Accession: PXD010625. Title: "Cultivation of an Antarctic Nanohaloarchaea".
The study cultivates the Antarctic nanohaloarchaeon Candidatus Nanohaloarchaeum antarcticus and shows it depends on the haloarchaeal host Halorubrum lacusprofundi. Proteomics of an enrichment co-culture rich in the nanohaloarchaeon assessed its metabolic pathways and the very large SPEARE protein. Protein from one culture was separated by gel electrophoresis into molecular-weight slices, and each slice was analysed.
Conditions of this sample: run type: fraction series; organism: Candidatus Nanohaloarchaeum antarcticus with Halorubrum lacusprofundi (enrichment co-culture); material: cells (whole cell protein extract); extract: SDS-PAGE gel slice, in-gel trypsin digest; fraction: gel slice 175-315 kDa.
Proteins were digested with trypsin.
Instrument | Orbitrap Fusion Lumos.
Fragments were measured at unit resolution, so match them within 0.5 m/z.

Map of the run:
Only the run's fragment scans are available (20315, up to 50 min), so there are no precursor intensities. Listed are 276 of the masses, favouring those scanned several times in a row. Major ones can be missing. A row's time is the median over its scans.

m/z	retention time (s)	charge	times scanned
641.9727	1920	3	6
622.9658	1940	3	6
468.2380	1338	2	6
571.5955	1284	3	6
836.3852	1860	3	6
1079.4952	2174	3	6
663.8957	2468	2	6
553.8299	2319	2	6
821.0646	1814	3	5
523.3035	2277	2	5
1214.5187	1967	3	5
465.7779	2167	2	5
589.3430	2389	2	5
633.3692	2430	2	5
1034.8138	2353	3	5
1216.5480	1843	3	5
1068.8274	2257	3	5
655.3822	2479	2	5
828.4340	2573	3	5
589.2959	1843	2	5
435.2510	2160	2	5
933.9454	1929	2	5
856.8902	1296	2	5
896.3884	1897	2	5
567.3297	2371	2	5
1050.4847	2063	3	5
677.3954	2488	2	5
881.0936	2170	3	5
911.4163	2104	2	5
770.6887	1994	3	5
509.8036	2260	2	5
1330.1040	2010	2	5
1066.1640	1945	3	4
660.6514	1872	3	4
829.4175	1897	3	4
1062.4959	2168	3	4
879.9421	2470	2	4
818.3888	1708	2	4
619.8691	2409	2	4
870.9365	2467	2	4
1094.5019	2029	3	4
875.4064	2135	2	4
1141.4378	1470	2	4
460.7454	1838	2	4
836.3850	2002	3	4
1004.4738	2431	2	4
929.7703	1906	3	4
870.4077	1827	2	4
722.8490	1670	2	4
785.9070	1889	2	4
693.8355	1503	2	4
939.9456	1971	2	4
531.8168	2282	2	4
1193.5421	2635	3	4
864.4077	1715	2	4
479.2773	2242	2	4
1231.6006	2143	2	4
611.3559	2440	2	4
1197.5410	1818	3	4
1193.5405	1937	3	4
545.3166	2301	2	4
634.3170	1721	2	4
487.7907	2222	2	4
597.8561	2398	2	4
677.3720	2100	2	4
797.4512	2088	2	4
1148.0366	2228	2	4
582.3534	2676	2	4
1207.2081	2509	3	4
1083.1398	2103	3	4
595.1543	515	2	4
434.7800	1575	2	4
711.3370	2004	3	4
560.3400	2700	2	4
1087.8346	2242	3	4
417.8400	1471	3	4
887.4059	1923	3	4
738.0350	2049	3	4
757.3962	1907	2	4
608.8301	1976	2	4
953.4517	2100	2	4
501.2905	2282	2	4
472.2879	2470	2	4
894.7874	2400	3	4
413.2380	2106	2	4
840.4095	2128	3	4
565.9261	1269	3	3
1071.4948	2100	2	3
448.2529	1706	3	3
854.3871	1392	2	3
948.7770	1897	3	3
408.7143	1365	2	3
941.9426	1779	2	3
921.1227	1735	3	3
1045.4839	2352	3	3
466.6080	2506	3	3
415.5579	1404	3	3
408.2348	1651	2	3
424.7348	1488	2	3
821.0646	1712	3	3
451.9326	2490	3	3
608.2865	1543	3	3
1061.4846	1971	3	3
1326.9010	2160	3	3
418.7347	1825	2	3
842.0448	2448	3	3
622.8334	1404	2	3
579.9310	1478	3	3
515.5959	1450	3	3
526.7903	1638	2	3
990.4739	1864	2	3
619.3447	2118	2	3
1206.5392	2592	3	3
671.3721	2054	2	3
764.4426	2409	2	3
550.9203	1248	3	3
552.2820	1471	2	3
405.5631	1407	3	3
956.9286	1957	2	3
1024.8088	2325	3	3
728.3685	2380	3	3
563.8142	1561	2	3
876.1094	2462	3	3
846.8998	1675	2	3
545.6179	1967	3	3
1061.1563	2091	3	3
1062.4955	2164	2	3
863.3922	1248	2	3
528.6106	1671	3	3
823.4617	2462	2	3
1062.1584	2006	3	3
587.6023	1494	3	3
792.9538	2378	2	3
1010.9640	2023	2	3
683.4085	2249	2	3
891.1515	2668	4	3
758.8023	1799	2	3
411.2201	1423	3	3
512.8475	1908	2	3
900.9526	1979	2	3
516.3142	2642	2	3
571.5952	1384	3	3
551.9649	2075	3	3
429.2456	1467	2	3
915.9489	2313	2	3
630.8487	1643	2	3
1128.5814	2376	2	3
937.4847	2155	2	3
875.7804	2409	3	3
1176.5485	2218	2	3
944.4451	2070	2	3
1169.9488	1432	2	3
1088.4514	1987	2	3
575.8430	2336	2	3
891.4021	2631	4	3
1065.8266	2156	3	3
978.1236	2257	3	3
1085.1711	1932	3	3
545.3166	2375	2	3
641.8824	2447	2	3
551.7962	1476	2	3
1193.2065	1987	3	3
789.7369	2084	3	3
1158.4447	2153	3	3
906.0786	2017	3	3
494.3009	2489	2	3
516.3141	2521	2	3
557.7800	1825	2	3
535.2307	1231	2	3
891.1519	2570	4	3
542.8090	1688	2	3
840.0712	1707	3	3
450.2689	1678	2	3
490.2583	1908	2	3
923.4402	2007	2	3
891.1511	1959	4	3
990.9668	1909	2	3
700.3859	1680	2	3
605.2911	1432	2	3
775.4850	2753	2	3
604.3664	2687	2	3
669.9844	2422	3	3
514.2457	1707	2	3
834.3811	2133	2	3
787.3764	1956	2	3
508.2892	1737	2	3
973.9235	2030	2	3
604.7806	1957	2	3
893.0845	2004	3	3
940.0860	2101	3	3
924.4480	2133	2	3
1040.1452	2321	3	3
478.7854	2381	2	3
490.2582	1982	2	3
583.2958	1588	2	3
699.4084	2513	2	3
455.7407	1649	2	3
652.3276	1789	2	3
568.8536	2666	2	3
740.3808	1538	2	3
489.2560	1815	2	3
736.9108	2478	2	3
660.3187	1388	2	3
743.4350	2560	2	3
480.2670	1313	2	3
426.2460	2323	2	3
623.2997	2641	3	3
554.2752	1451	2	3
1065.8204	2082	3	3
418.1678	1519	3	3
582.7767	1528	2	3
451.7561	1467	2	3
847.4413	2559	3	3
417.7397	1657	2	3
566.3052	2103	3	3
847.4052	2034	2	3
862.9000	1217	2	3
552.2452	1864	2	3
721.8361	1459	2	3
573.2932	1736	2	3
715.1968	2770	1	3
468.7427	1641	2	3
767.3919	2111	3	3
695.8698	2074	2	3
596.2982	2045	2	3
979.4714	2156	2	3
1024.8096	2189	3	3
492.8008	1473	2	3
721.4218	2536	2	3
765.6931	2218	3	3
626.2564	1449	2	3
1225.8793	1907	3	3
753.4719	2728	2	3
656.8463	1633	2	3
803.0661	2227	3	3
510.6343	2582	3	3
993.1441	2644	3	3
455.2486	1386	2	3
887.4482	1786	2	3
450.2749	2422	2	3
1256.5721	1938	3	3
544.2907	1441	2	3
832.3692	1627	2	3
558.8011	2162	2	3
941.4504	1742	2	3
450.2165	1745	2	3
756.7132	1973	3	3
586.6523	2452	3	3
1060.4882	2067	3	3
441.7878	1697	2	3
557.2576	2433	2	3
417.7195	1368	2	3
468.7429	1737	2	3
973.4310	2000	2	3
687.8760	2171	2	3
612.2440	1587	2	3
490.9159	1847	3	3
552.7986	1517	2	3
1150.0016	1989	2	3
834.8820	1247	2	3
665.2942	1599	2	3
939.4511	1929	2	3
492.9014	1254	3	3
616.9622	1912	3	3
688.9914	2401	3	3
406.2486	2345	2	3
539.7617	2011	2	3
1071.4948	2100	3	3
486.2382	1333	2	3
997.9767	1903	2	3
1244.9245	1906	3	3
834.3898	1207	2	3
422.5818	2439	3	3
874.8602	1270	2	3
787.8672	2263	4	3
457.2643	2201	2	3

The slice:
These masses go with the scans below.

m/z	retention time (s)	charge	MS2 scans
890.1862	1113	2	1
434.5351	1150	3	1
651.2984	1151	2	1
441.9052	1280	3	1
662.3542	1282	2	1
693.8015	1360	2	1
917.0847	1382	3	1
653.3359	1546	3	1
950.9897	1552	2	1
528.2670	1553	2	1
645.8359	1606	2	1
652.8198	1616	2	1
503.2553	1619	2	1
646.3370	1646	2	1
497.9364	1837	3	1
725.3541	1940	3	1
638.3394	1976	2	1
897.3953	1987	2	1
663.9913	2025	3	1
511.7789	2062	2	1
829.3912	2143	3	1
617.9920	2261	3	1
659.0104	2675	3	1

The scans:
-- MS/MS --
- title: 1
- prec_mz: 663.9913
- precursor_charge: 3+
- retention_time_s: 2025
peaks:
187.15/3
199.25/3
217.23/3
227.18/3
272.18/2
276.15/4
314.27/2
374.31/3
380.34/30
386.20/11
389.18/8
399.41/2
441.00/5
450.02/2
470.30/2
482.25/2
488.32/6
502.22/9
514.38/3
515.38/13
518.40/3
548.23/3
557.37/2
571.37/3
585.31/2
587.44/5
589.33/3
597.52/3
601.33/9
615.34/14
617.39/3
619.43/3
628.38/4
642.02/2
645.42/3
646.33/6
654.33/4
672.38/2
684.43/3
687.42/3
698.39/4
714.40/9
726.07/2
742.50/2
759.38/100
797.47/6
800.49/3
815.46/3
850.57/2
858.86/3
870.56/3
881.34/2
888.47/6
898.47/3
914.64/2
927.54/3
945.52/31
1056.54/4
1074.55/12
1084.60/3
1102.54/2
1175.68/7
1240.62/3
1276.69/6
Proposed peptide: IIC(cam)DIVTTEGEPFEGGPR (confident, 99%)
Ions assigned:
ion	m/z
a2+	199.25
b2+	227.18
y2+	272.18
y7++	380.34
y4+	386.20
b4+	502.22
y5+	515.38
b5+	615.34
b6+	714.40
y7+	759.38
b7-H2O+	797.47
b7+	815.46
y8+	888.47
b8-H2O+	898.47
y9+	945.52
y10-H2O+	1056.54
y10+	1074.55
b10-H2O+	1084.60
b10+	1102.54
y11+	1175.68
y12+	1276.69

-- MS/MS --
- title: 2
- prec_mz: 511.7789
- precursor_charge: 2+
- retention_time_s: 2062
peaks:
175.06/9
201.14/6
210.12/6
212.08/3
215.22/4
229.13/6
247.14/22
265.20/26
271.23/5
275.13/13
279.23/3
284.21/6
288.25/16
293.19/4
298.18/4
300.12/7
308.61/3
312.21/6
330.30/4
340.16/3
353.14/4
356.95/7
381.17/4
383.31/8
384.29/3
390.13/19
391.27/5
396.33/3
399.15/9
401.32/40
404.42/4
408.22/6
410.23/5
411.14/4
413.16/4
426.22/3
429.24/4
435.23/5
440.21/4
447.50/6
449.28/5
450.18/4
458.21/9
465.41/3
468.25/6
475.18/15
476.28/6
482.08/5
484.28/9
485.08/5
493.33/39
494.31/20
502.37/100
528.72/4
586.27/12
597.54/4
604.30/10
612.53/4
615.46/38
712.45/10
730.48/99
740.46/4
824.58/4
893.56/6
Proposed peptide: EYDLTLLR (confident, 99%)
Ions assigned:
ion	m/z
y1+	175.06
a2+	265.20
y2-NH3+	271.23
b2-H2O+	275.13
y2+	288.25
b2+	293.19
y3-H2O+	383.31
b3-H2O+	390.13
b3-H2O+ iso1	391.27
y3+	401.32
b3+	408.22
y4-H2O+	484.28
y4+	502.37
y5-H2O+	597.54
b5-H2O+	604.30
y5+	615.46
y6-H2O+	712.45
y6+	730.48
y7+	893.56

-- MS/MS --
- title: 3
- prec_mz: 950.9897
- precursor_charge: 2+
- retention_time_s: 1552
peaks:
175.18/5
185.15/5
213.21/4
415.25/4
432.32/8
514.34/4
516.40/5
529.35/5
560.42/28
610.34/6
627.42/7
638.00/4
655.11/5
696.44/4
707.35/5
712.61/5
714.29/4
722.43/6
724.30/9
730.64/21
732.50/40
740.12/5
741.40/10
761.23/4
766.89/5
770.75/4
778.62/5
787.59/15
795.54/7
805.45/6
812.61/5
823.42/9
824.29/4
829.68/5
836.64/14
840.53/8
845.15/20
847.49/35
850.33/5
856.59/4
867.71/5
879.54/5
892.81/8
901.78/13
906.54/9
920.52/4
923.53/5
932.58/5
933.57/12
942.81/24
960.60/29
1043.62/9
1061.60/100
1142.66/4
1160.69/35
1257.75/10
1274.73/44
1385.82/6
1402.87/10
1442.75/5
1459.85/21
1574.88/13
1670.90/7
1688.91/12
Proposed peptide: VLNDGQNVTLDGDKGTVR (confident, 99%)
Ions assigned:
ion	m/z
y1+	175.18
a2+	185.15
b2+	213.21
y4-NH3+	415.25
y4+	432.32
y5+	560.42
b6-NH3+	610.34
b6+	627.42
y12++	638.00
b7-NH3+	724.30
y14++	730.64
y7+	732.50
b7+	741.40
a8+	812.61
b8-NH3+	823.42
b8-NH3+ iso1	824.29
b8+	840.53
y16++	845.15
y8+	847.49
y17-H2O++	892.81
y17++	901.78
b9-H2O+	923.53
p-NH3++	942.81
y9+	960.60
y10-H2O+	1043.62
y10+	1061.60
y11-H2O+	1142.66
y11+	1160.69
y12-NH3+	1257.75
y12+	1274.73
y13-NH3+	1385.82
y13+	1402.87
y14-NH3+	1442.75
y14+	1459.85
y15+	1574.88
y16-H2O+	1670.90
y16+	1688.91

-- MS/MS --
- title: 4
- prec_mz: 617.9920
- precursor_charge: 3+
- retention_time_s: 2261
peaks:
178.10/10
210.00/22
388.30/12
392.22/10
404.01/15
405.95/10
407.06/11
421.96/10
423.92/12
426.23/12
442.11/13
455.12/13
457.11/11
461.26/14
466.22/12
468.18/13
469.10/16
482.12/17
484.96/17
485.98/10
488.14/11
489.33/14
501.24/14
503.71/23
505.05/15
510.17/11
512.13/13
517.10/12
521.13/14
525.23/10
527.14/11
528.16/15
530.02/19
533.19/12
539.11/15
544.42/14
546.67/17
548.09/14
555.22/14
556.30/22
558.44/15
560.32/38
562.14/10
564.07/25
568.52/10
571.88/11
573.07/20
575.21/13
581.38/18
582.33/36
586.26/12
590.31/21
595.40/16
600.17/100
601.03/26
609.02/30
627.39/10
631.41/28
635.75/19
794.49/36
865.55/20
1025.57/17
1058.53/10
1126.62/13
Proposed peptide: AGATAIAAVTC(cam)AYAATALGK (confident, 99%)
Ions assigned:
ion	m/z
y4+	388.30
y5+	489.33
b12++	530.02
b7+	556.30
y6+	560.32
y11++	564.07
b8+	627.39
y7+	631.41
y8+	794.49
y9+	865.55
y10+	1025.57
b12+	1058.53
y11+	1126.62

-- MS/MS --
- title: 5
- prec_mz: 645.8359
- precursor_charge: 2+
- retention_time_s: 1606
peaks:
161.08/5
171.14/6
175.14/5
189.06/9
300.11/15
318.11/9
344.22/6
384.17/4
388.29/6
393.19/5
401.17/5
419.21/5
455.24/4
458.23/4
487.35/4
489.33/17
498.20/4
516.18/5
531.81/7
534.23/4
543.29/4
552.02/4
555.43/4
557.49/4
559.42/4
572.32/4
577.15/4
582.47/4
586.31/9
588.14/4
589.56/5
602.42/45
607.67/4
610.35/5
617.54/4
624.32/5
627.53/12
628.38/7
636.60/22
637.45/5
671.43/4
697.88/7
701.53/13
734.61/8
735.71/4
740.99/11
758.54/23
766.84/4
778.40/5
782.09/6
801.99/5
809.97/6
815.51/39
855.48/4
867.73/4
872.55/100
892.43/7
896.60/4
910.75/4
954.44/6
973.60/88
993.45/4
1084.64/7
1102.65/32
Proposed peptide: TSETGGGVLTNVR (confident, 99%)
Ions assigned:
ion	m/z
a2+	161.08
b2-H2O+	171.14
y1+	175.14
b2+	189.06
b3-H2O+	300.11
b3+	318.11
y3+	388.29
b4-H2O+	401.17
b4+	419.21
b5-H2O+	458.23
y10++	487.35
y4+	489.33
b7-H2O+	572.32
y12-H2O++	586.31
y5+	602.42
p-H2O++	636.60
b8-H2O+	671.43
y6+	701.53
y7+	758.54
y8+	815.51
y9-NH3+	855.48
y9+	872.55
y10+	973.60
y11-H2O+	1084.64
y11+	1102.65

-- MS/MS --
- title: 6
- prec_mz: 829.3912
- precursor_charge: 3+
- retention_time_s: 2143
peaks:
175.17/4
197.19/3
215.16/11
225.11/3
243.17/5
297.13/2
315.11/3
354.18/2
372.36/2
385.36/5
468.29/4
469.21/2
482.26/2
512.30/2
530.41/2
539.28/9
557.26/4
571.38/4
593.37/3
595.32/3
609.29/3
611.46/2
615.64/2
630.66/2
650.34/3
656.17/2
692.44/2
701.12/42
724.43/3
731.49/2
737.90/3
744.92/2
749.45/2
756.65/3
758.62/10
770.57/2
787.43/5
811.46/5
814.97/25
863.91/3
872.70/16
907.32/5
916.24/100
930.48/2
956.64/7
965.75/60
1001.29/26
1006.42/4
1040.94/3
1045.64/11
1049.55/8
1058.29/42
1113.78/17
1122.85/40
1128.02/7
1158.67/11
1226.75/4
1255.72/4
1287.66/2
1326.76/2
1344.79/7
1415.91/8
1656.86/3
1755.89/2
Proposed peptide: EIENAVSDIDGAGRFYVC(cam)SLDR (confident, 99%)
Ions assigned:
ion	m/z
y1+	175.17
a2+	215.16
b2-H2O+	225.11
b2+	243.17
b3-H2O+	354.18
y3-H2O+	385.36
b4-H2O+	468.29
y8++	530.41
b5-H2O+	539.28
b5+	557.26
y5+	650.34
b6+	656.17
y12++	701.12
y6-H2O+	731.49
y13++	758.62
y14++	814.97
y15++	872.70
y16++	916.24
y17-H2O++	956.64
y17++	965.75
y18++	1001.29
y19++	1058.29
y20-H2O++	1113.78
y20++	1122.85

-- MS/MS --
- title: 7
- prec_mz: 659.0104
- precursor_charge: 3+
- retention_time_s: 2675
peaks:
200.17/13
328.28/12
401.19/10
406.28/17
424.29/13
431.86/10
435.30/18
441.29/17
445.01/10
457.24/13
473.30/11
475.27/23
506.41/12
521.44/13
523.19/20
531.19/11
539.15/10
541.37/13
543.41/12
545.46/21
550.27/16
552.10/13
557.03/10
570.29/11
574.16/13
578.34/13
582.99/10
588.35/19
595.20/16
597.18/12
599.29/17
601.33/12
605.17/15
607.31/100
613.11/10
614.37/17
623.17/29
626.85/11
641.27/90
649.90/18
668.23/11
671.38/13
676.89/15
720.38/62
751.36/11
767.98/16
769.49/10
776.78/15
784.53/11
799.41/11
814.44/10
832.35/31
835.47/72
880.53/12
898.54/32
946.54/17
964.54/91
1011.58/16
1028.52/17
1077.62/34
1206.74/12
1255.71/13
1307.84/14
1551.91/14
Proposed peptide: QVPVPFTELEDLGDFIR (confident, 99%)
Ions assigned:
ion	m/z
a2+	200.17
b4-H2O+	406.28
b4+	424.29
y3+	435.30
b9++	506.41
b5+	521.44
y4+	550.27
y5+	607.31
y6+	720.38
b7-H2O+	751.36
b7+	769.49
y13++	776.78
y7+	835.47
b8-H2O+	880.53
b8+	898.54
y8+	964.54
b9+	1011.58
y9+	1077.62
y10+	1206.74
b11+	1255.71
y13+	1551.91

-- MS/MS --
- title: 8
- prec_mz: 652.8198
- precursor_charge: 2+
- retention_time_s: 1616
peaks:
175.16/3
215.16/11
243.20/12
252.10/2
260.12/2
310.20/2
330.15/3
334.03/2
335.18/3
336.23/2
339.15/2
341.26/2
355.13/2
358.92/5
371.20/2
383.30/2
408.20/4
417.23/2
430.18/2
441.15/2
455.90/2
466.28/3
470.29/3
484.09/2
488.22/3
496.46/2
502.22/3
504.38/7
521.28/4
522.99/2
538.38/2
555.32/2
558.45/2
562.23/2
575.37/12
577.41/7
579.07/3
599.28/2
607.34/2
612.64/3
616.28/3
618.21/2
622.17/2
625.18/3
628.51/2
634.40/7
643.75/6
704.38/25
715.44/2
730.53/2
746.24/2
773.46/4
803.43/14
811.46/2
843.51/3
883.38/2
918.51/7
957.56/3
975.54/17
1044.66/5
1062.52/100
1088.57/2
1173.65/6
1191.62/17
Proposed peptide: IESGDVEASIER (confident, 99%)
Ions assigned:
ion	m/z
y1+	175.16
a2+	215.16
b2+	243.20
b3+	330.15
y9++	488.22
b5+	502.22
y4+	504.38
y5+	575.37
y6+	704.38
a8+	773.46
y7+	803.43
y8+	918.51
y9-H2O+	957.56
y9+	975.54
y10-H2O+	1044.66
y10+	1062.52
y11-H2O+	1173.65
y11+	1191.62

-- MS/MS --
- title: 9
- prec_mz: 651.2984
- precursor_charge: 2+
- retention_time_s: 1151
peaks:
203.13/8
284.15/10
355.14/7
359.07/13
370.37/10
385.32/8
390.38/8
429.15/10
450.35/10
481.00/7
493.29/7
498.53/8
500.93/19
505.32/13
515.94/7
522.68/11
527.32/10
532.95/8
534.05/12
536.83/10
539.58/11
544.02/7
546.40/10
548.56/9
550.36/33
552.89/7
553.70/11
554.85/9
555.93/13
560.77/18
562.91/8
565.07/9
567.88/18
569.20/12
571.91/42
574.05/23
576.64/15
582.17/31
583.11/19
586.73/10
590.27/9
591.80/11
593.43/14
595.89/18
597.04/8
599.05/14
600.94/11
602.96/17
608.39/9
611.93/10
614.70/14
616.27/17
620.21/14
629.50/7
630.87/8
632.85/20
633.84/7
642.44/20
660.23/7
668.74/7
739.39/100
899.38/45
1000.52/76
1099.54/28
Proposed peptide: TTVTC(cam)PHDQSR (confident, 99%)
Ions assigned:
ion	m/z
b2+	203.13
b3-H2O+	284.15
y6++	370.37
b4-H2O+	385.32
y7++	450.35
y8++	500.93
y4+	505.32
y9++	550.36
y10++	600.94
b6+	660.23
y6+	739.39
y7+	899.38
y8+	1000.52
y9+	1099.54

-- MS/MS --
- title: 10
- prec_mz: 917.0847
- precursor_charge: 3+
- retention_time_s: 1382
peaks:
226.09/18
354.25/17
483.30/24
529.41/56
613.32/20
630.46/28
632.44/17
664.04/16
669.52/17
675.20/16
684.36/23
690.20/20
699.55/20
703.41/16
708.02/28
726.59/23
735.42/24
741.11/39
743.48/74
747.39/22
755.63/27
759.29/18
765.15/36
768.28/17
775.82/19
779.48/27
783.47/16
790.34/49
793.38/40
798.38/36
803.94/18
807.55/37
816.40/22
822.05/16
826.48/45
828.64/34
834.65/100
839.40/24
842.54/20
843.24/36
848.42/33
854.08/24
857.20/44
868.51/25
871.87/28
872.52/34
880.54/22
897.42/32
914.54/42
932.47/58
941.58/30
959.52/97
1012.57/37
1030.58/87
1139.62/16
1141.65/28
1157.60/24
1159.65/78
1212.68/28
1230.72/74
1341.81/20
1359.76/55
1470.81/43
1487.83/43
Proposed peptide: unknown

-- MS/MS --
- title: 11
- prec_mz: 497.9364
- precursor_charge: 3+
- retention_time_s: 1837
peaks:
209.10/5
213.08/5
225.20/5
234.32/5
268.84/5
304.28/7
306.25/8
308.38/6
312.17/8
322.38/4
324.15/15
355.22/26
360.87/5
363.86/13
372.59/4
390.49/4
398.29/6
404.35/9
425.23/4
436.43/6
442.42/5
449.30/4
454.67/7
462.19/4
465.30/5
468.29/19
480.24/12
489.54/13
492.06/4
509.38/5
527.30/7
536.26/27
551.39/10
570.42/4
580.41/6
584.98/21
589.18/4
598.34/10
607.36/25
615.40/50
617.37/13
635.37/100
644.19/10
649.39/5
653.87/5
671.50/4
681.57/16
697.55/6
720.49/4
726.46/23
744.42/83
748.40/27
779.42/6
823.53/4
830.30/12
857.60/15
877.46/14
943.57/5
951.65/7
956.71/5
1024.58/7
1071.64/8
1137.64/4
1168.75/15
Proposed peptide: VSHPDVIQ(deam)FLHAK (tentative, 50%); else VSHPDVIQ(deam)FIHAK (tentative, 50%)
Ions assigned, assuming the first:
ion	m/z
b3-H2O+	306.25
y5++	308.38
b3+	324.15
y3+	355.22
y4+	468.29
y9-H2O++	527.30
b5+ or y9++	536.26
y10++	584.98
y5-NH3+	598.34
y5+	615.40
b6-H2O+	617.37
b6+	635.37
y6+	744.42
b7+	748.40
y7+	857.60
b8+	877.46
y8+	956.71
b9+	1024.58
y9+	1071.64
b10+	1137.64
y10+	1168.75

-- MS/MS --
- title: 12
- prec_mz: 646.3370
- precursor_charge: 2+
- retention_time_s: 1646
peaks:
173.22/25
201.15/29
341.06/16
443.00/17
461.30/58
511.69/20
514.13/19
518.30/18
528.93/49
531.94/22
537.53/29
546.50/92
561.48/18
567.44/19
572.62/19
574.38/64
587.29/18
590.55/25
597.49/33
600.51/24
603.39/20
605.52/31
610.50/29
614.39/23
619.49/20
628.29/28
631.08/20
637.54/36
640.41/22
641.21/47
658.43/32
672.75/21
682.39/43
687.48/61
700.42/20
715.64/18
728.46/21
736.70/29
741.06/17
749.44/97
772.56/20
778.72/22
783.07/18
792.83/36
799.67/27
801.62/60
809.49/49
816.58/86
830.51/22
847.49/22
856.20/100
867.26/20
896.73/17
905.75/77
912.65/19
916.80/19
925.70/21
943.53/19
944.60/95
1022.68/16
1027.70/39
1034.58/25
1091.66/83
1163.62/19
Proposed peptide: TVM(ox)QELITQGR (confident, 99%)
Ions assigned:
ion	m/z
a2+	173.22
b2+	201.15
y4+	461.30
y9++	546.50
y5+	574.38
b5-H2O+	587.29
p-H2O++	637.54
y6+	687.48
b6-H2O+	700.42
y7+	816.58
y8+	944.60
y9+	1091.66

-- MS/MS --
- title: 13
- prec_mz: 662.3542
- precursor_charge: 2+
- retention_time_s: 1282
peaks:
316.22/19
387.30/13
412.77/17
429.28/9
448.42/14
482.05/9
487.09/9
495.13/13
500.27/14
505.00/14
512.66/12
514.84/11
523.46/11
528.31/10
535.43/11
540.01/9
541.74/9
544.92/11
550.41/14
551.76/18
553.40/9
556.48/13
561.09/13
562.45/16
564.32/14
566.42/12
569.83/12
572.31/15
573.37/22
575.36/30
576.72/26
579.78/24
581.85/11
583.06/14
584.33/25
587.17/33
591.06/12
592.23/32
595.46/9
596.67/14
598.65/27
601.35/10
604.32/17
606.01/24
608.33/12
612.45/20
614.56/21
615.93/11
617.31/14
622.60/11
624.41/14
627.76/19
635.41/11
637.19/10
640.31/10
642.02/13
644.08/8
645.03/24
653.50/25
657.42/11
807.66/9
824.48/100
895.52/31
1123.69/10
Proposed peptide: LSDLAPDHKATR (confident, 99%)
Ions assigned:
ion	m/z
b3+	316.22
y7++	412.77
b4+	429.28
y8++	448.42
b5+	500.27
y9++	505.00
y10++	562.45
y11++	606.01
y5+	612.45
p-H2O++	653.50
y7+	824.48
y8+	895.52
y10+	1123.69

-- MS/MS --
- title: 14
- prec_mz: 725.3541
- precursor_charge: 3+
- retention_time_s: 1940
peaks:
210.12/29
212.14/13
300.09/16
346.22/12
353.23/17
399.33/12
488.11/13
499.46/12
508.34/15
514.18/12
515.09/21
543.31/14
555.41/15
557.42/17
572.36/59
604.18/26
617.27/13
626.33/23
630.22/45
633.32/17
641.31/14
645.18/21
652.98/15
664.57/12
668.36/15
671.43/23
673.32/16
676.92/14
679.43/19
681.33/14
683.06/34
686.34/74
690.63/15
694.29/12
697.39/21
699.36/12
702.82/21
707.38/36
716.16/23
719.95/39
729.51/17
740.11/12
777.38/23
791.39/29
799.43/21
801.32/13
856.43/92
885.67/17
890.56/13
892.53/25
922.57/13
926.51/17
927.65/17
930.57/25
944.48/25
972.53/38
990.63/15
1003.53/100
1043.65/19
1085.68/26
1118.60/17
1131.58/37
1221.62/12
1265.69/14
Proposed peptide: EIGVETGGSNVQFGINPENGR (confident, 99%)
Ions assigned:
ion	m/z
b3+	300.09
y3+	346.22
b4+	399.33
y10-H2O++	557.42
y5+	572.36
b7-H2O+ or y6-H2O+	668.36
y12++	673.32
b14-H2O++	679.43
y6+ or b7+	686.34
y13-H2O++	707.38
y7+	799.43
y8+	856.43
b10+	944.48
y9+	1003.53
b11+	1043.65
y10+	1131.58

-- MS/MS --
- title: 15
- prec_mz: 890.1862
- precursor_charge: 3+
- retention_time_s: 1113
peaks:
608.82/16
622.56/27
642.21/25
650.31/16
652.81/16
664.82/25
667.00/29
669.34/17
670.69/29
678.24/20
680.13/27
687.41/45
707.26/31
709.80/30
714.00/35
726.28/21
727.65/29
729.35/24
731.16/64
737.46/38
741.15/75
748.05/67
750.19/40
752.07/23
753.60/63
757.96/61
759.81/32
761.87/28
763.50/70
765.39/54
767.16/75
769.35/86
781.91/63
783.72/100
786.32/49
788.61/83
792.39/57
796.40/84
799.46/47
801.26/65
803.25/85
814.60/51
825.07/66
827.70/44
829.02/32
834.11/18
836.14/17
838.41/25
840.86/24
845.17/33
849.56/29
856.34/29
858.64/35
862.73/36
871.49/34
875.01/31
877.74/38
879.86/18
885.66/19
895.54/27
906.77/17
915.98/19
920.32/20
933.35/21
Proposed peptide: unidentified

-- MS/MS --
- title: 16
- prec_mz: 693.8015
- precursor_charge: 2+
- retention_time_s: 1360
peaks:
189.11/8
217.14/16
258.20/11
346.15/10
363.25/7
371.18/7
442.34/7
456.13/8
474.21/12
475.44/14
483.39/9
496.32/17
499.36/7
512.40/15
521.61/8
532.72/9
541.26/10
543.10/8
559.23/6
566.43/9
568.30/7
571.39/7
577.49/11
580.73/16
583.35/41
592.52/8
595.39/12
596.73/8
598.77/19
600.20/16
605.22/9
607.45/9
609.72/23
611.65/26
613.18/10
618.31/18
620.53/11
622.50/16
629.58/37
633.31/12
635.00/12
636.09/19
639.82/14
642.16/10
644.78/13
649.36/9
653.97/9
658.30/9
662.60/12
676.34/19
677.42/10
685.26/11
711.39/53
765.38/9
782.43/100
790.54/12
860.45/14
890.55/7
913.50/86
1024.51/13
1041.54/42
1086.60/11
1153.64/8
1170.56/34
Proposed peptide: SEEQMAQSGTYR (confident, 99%)
Ions assigned:
ion	m/z
a2+	189.11
b2+	217.14
b3+	346.15
b4-H2O+	456.13
b4+	474.21
y4+	496.32
y9++	521.61
y5+	583.35
b5+	605.22
b6-H2O+	658.30
b6+	676.34
b6+ iso1	677.42
y6+	711.39
y7-NH3+	765.38
y7+	782.43
y8+	913.50
y9-NH3+	1024.51
y9+	1041.54
y10+	1170.56

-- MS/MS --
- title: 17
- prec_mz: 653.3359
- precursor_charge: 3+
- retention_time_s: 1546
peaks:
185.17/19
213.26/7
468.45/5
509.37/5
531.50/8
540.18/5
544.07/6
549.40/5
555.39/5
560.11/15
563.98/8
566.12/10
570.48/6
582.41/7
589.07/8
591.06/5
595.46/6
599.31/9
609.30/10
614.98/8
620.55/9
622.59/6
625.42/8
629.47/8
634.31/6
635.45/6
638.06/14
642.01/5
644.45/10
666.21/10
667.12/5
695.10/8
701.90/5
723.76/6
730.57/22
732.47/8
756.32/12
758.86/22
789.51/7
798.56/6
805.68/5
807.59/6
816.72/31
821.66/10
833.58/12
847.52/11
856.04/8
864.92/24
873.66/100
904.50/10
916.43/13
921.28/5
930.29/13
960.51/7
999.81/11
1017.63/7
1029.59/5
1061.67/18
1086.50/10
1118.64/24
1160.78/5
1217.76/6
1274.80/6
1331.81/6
Proposed peptide: VLNDGQNVTLDGD(cam)KGTVR (tentative, 40%); else VLNDGQNVTLD(cam)GDKGTVR (doubtful, 15%); else VLND(cam)GQNVTLDGDKGTVR (doubtful, 10%); else VLNDGQNVTLDGDK(cam)GTVR (doubtful, 10%)
Ions assigned, assuming the first:
ion	m/z
a2+	185.17
b2+	213.26
y9++	509.37
y10++	560.11
a6+	599.31
b6-H2O+ or y11++	609.30
y17+++	620.55
y12++	666.21
y13++	730.57
y6+	732.47
y14++	758.86
y7+	789.51
y15++	816.72
y16++	873.66
y8+	904.50
y17++	930.29
y9+	1017.63
y10+	1118.64
y11+	1217.76
y12+	1331.81

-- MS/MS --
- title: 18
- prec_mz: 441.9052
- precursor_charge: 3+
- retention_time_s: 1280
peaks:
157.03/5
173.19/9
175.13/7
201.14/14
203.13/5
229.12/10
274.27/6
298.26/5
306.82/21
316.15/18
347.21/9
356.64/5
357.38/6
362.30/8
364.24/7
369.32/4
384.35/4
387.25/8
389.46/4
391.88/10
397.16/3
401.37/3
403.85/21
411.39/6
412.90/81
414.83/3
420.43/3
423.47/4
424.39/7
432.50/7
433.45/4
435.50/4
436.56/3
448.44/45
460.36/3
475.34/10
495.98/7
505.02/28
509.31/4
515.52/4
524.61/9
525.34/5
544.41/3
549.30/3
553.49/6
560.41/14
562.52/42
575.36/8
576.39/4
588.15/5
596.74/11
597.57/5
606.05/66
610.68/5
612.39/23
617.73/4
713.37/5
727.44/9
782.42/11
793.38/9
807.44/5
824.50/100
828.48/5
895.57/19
Same neutral mass as scan 13, in a different charge state and at about the same time. Shared peaks include that scan's y5+, y7+, y7++, y8+, y8++, y9++, y10++ and y11++.
Proposed peptide: LSDLAPDHKATR (confident, 99%)
Ions assigned:
ion	m/z
a2+	173.19
y1+	175.13
b2+	201.14
y5++	306.82
b3+	316.15
y3+	347.21
y6++	364.24
y7-H2O++	403.85
y7++	412.90
y8++	448.44
y4+	475.34
y9++	505.02
b10++	524.61
y10++	562.52
b11++	575.36
y11++	606.05
y5+	612.39
y6+	727.44
y7-NH3+	807.44
y7+	824.50
y8+	895.57

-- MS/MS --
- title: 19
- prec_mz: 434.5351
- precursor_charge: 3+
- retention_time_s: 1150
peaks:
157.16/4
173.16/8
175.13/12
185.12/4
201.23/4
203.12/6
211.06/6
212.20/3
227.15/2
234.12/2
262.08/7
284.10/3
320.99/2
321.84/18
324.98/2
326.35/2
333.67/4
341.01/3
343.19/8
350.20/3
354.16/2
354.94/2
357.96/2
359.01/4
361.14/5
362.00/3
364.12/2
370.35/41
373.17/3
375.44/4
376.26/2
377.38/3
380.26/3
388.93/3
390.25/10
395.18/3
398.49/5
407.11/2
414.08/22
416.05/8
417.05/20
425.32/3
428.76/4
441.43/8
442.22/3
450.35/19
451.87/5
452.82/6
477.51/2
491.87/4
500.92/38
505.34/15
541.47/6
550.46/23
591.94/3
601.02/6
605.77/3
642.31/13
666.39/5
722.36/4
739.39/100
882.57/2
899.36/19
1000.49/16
Same neutral mass as scan 9, at another charge and at about the same time. The peaks in common include scan 9's y4+, y6+, y6++, y7+, y7++, y8+, y8++ and y9++.
Proposed peptide: TTVTC(cam)PHDQSR (confident, 99%)
Ions assigned:
ion	m/z
y1-H2O+	157.16
y1+	175.13
b2-H2O+	185.12
b2+	203.12
y2+	262.08
y5++ or b6-H2O++	321.84
y6++	370.35
y3-NH3+	373.17
y3+	390.25
y7++	450.35
y8++	500.92
y4+	505.34
y9++	550.46
y5+	642.31
y6-NH3+	722.36
y6+	739.39
y7+	899.36
y8+	1000.49

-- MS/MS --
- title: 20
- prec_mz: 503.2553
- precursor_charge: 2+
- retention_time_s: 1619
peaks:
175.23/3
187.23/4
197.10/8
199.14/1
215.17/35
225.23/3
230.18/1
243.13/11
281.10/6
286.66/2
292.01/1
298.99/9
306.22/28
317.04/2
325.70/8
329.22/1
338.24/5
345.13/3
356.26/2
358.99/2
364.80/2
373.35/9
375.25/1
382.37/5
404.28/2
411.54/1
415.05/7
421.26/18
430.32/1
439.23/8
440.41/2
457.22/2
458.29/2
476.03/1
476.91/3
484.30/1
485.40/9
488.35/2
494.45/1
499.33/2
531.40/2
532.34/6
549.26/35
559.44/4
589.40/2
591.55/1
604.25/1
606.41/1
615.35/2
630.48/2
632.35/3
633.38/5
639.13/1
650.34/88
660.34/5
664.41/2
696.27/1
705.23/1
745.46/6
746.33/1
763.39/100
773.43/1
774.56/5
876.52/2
Proposed peptide: EILTQDMR (confident, 99%)
Ions assigned:
ion	m/z
y1+	175.23
a2+	215.17
b2-H2O+	225.23
b2+	243.13
y2+	306.22
y5++	325.70
b3-H2O+	338.24
b3+	356.26
y6-H2O++	373.35
y6++	382.37
y3+	421.26
b4-H2O+ or y7++	439.23
y4-NH3+	532.34
y4+	549.26
y5-H2O+	632.35
y5-NH3+	633.38
y5+	650.34
y6-H2O+	745.46
y6-H2O+ iso1	746.33
y6+	763.39
y7+	876.52

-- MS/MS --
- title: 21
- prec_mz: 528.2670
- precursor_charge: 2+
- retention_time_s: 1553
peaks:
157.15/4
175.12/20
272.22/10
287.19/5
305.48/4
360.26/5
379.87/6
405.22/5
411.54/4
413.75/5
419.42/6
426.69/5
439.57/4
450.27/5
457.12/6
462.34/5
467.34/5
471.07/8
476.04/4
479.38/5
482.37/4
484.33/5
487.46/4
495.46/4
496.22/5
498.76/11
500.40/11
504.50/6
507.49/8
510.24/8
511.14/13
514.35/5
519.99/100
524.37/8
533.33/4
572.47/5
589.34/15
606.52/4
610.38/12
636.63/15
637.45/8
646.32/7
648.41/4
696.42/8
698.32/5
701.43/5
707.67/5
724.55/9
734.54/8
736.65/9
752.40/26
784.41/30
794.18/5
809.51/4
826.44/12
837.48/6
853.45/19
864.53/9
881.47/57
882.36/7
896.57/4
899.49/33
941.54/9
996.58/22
Proposed peptide: RDFIGYER (confident, 99%)
Ions assigned:
ion	m/z
y1-H2O+	157.15
y1+	175.12
b2+	272.22
y2-NH3+	287.19
y3+	467.34
b4-H2O+	514.35
y4+	524.37
b5+	589.34
b6+	752.40
y6+	784.41
a7+	853.45
b7-NH3+	864.53
b7+	881.47
y7+	899.49

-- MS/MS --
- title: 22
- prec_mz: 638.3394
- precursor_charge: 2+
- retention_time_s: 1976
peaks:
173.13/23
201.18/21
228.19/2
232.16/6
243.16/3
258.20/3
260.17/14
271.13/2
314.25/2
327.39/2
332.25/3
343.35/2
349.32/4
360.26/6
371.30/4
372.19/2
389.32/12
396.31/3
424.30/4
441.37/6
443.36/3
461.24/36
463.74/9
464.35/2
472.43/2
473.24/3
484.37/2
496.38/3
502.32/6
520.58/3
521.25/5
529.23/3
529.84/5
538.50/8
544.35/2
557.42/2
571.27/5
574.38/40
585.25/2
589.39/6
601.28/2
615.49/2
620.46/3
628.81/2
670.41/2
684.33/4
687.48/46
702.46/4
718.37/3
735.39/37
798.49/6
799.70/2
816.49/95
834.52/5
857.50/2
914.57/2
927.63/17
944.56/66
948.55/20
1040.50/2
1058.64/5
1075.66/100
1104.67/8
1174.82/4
Against scan 12, this peptide measures about 16.00 Da lighter. Shared peaks include scan 12's b2+, y4+, y5+, y6+, y7+ and y8+. Shifted by that mass, divided by the ion's charge: that scan's y9+ to 1075.66, y9++ to 538.50.
Proposed peptide: TVMQELITQGR (confident, 99%)
Ions assigned:
ion	m/z
a2+	173.13
b2+	201.18
y2+	232.16
b3-H2O+	314.25
b3+	332.25
y3+	360.26
y4+	461.24
y8-H2O++	463.74
y9++	538.50
y5-NH3+	557.42
b5-H2O+	571.27
y5+	574.38
b5+	589.39
y6-NH3+	670.41
b6-H2O+	684.33
y6+	687.48
b6+	702.46
y7+	816.49
y8-NH3+	927.63
y8+	944.56
y9-NH3+	1058.64
y9+	1075.66
y10+	1174.82

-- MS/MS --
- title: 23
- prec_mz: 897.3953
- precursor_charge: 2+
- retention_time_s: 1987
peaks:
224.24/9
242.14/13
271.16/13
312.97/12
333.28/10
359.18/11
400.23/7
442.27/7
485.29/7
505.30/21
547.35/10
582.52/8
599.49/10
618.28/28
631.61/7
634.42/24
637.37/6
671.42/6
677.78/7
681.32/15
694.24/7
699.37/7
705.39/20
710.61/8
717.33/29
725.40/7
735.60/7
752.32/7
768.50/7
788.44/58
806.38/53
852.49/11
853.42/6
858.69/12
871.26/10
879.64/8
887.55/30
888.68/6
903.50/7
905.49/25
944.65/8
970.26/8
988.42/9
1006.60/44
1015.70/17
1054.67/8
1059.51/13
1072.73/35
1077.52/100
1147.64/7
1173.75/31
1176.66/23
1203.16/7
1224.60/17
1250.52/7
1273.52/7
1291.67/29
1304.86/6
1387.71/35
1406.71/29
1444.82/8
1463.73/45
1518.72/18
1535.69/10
Proposed peptide: GTTAGDDVATVTASFEHD (confident, 99%)
Ions assigned:
ion	m/z
b3-H2O+	242.14
y2+	271.16
y3+	400.23
b6-H2O+	485.29
y4+	547.35
b7+	618.28
y5+	634.42
y12-H2O++	637.37
b8-H2O+	699.37
y6+	705.39
b8+	717.33
b9+	788.44
y7+	806.38
y8+	905.49
y9+	1006.60
y10-H2O+	1059.51
y10+	1077.52
y11+	1176.66
y12-H2O+	1273.52
y12+	1291.67
y13+	1406.71
y14+	1463.73

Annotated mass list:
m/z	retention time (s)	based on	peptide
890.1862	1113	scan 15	unassigned
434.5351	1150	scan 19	TTVTC(cam)PHDQSR
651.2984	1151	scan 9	TTVTC(cam)PHDQSR
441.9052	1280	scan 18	LSDLAPDHKATR
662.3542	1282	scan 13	LSDLAPDHKATR
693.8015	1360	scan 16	SEEQMAQSGTYR
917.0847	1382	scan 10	unassigned
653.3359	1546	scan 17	VLNDGQNVTLDGD(cam)KGTVR (only a guess)
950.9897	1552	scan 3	VLNDGQNVTLDGDKGTVR
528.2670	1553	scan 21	RDFIGYER
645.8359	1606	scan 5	TSETGGGVLTNVR
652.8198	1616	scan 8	IESGDVEASIER
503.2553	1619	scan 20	EILTQDMR
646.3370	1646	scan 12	TVM(ox)QELITQGR
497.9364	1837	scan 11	VSHPDVIQ(deam)FLHAK (I or L uncertain)
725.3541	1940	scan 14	EIGVETGGSNVQFGINPENGR
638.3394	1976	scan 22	TVMQELITQGR
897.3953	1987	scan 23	GTTAGDDVATVTASFEHD
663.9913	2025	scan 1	IIC(cam)DIVTTEGEPFEGGPR
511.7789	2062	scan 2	EYDLTLLR
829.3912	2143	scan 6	EIENAVSDIDGAGRFYVC(cam)SLDR
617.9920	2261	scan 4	AGATAIAAVTC(cam)AYAATALGK
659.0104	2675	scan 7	QVPVPFTELEDLGDFIR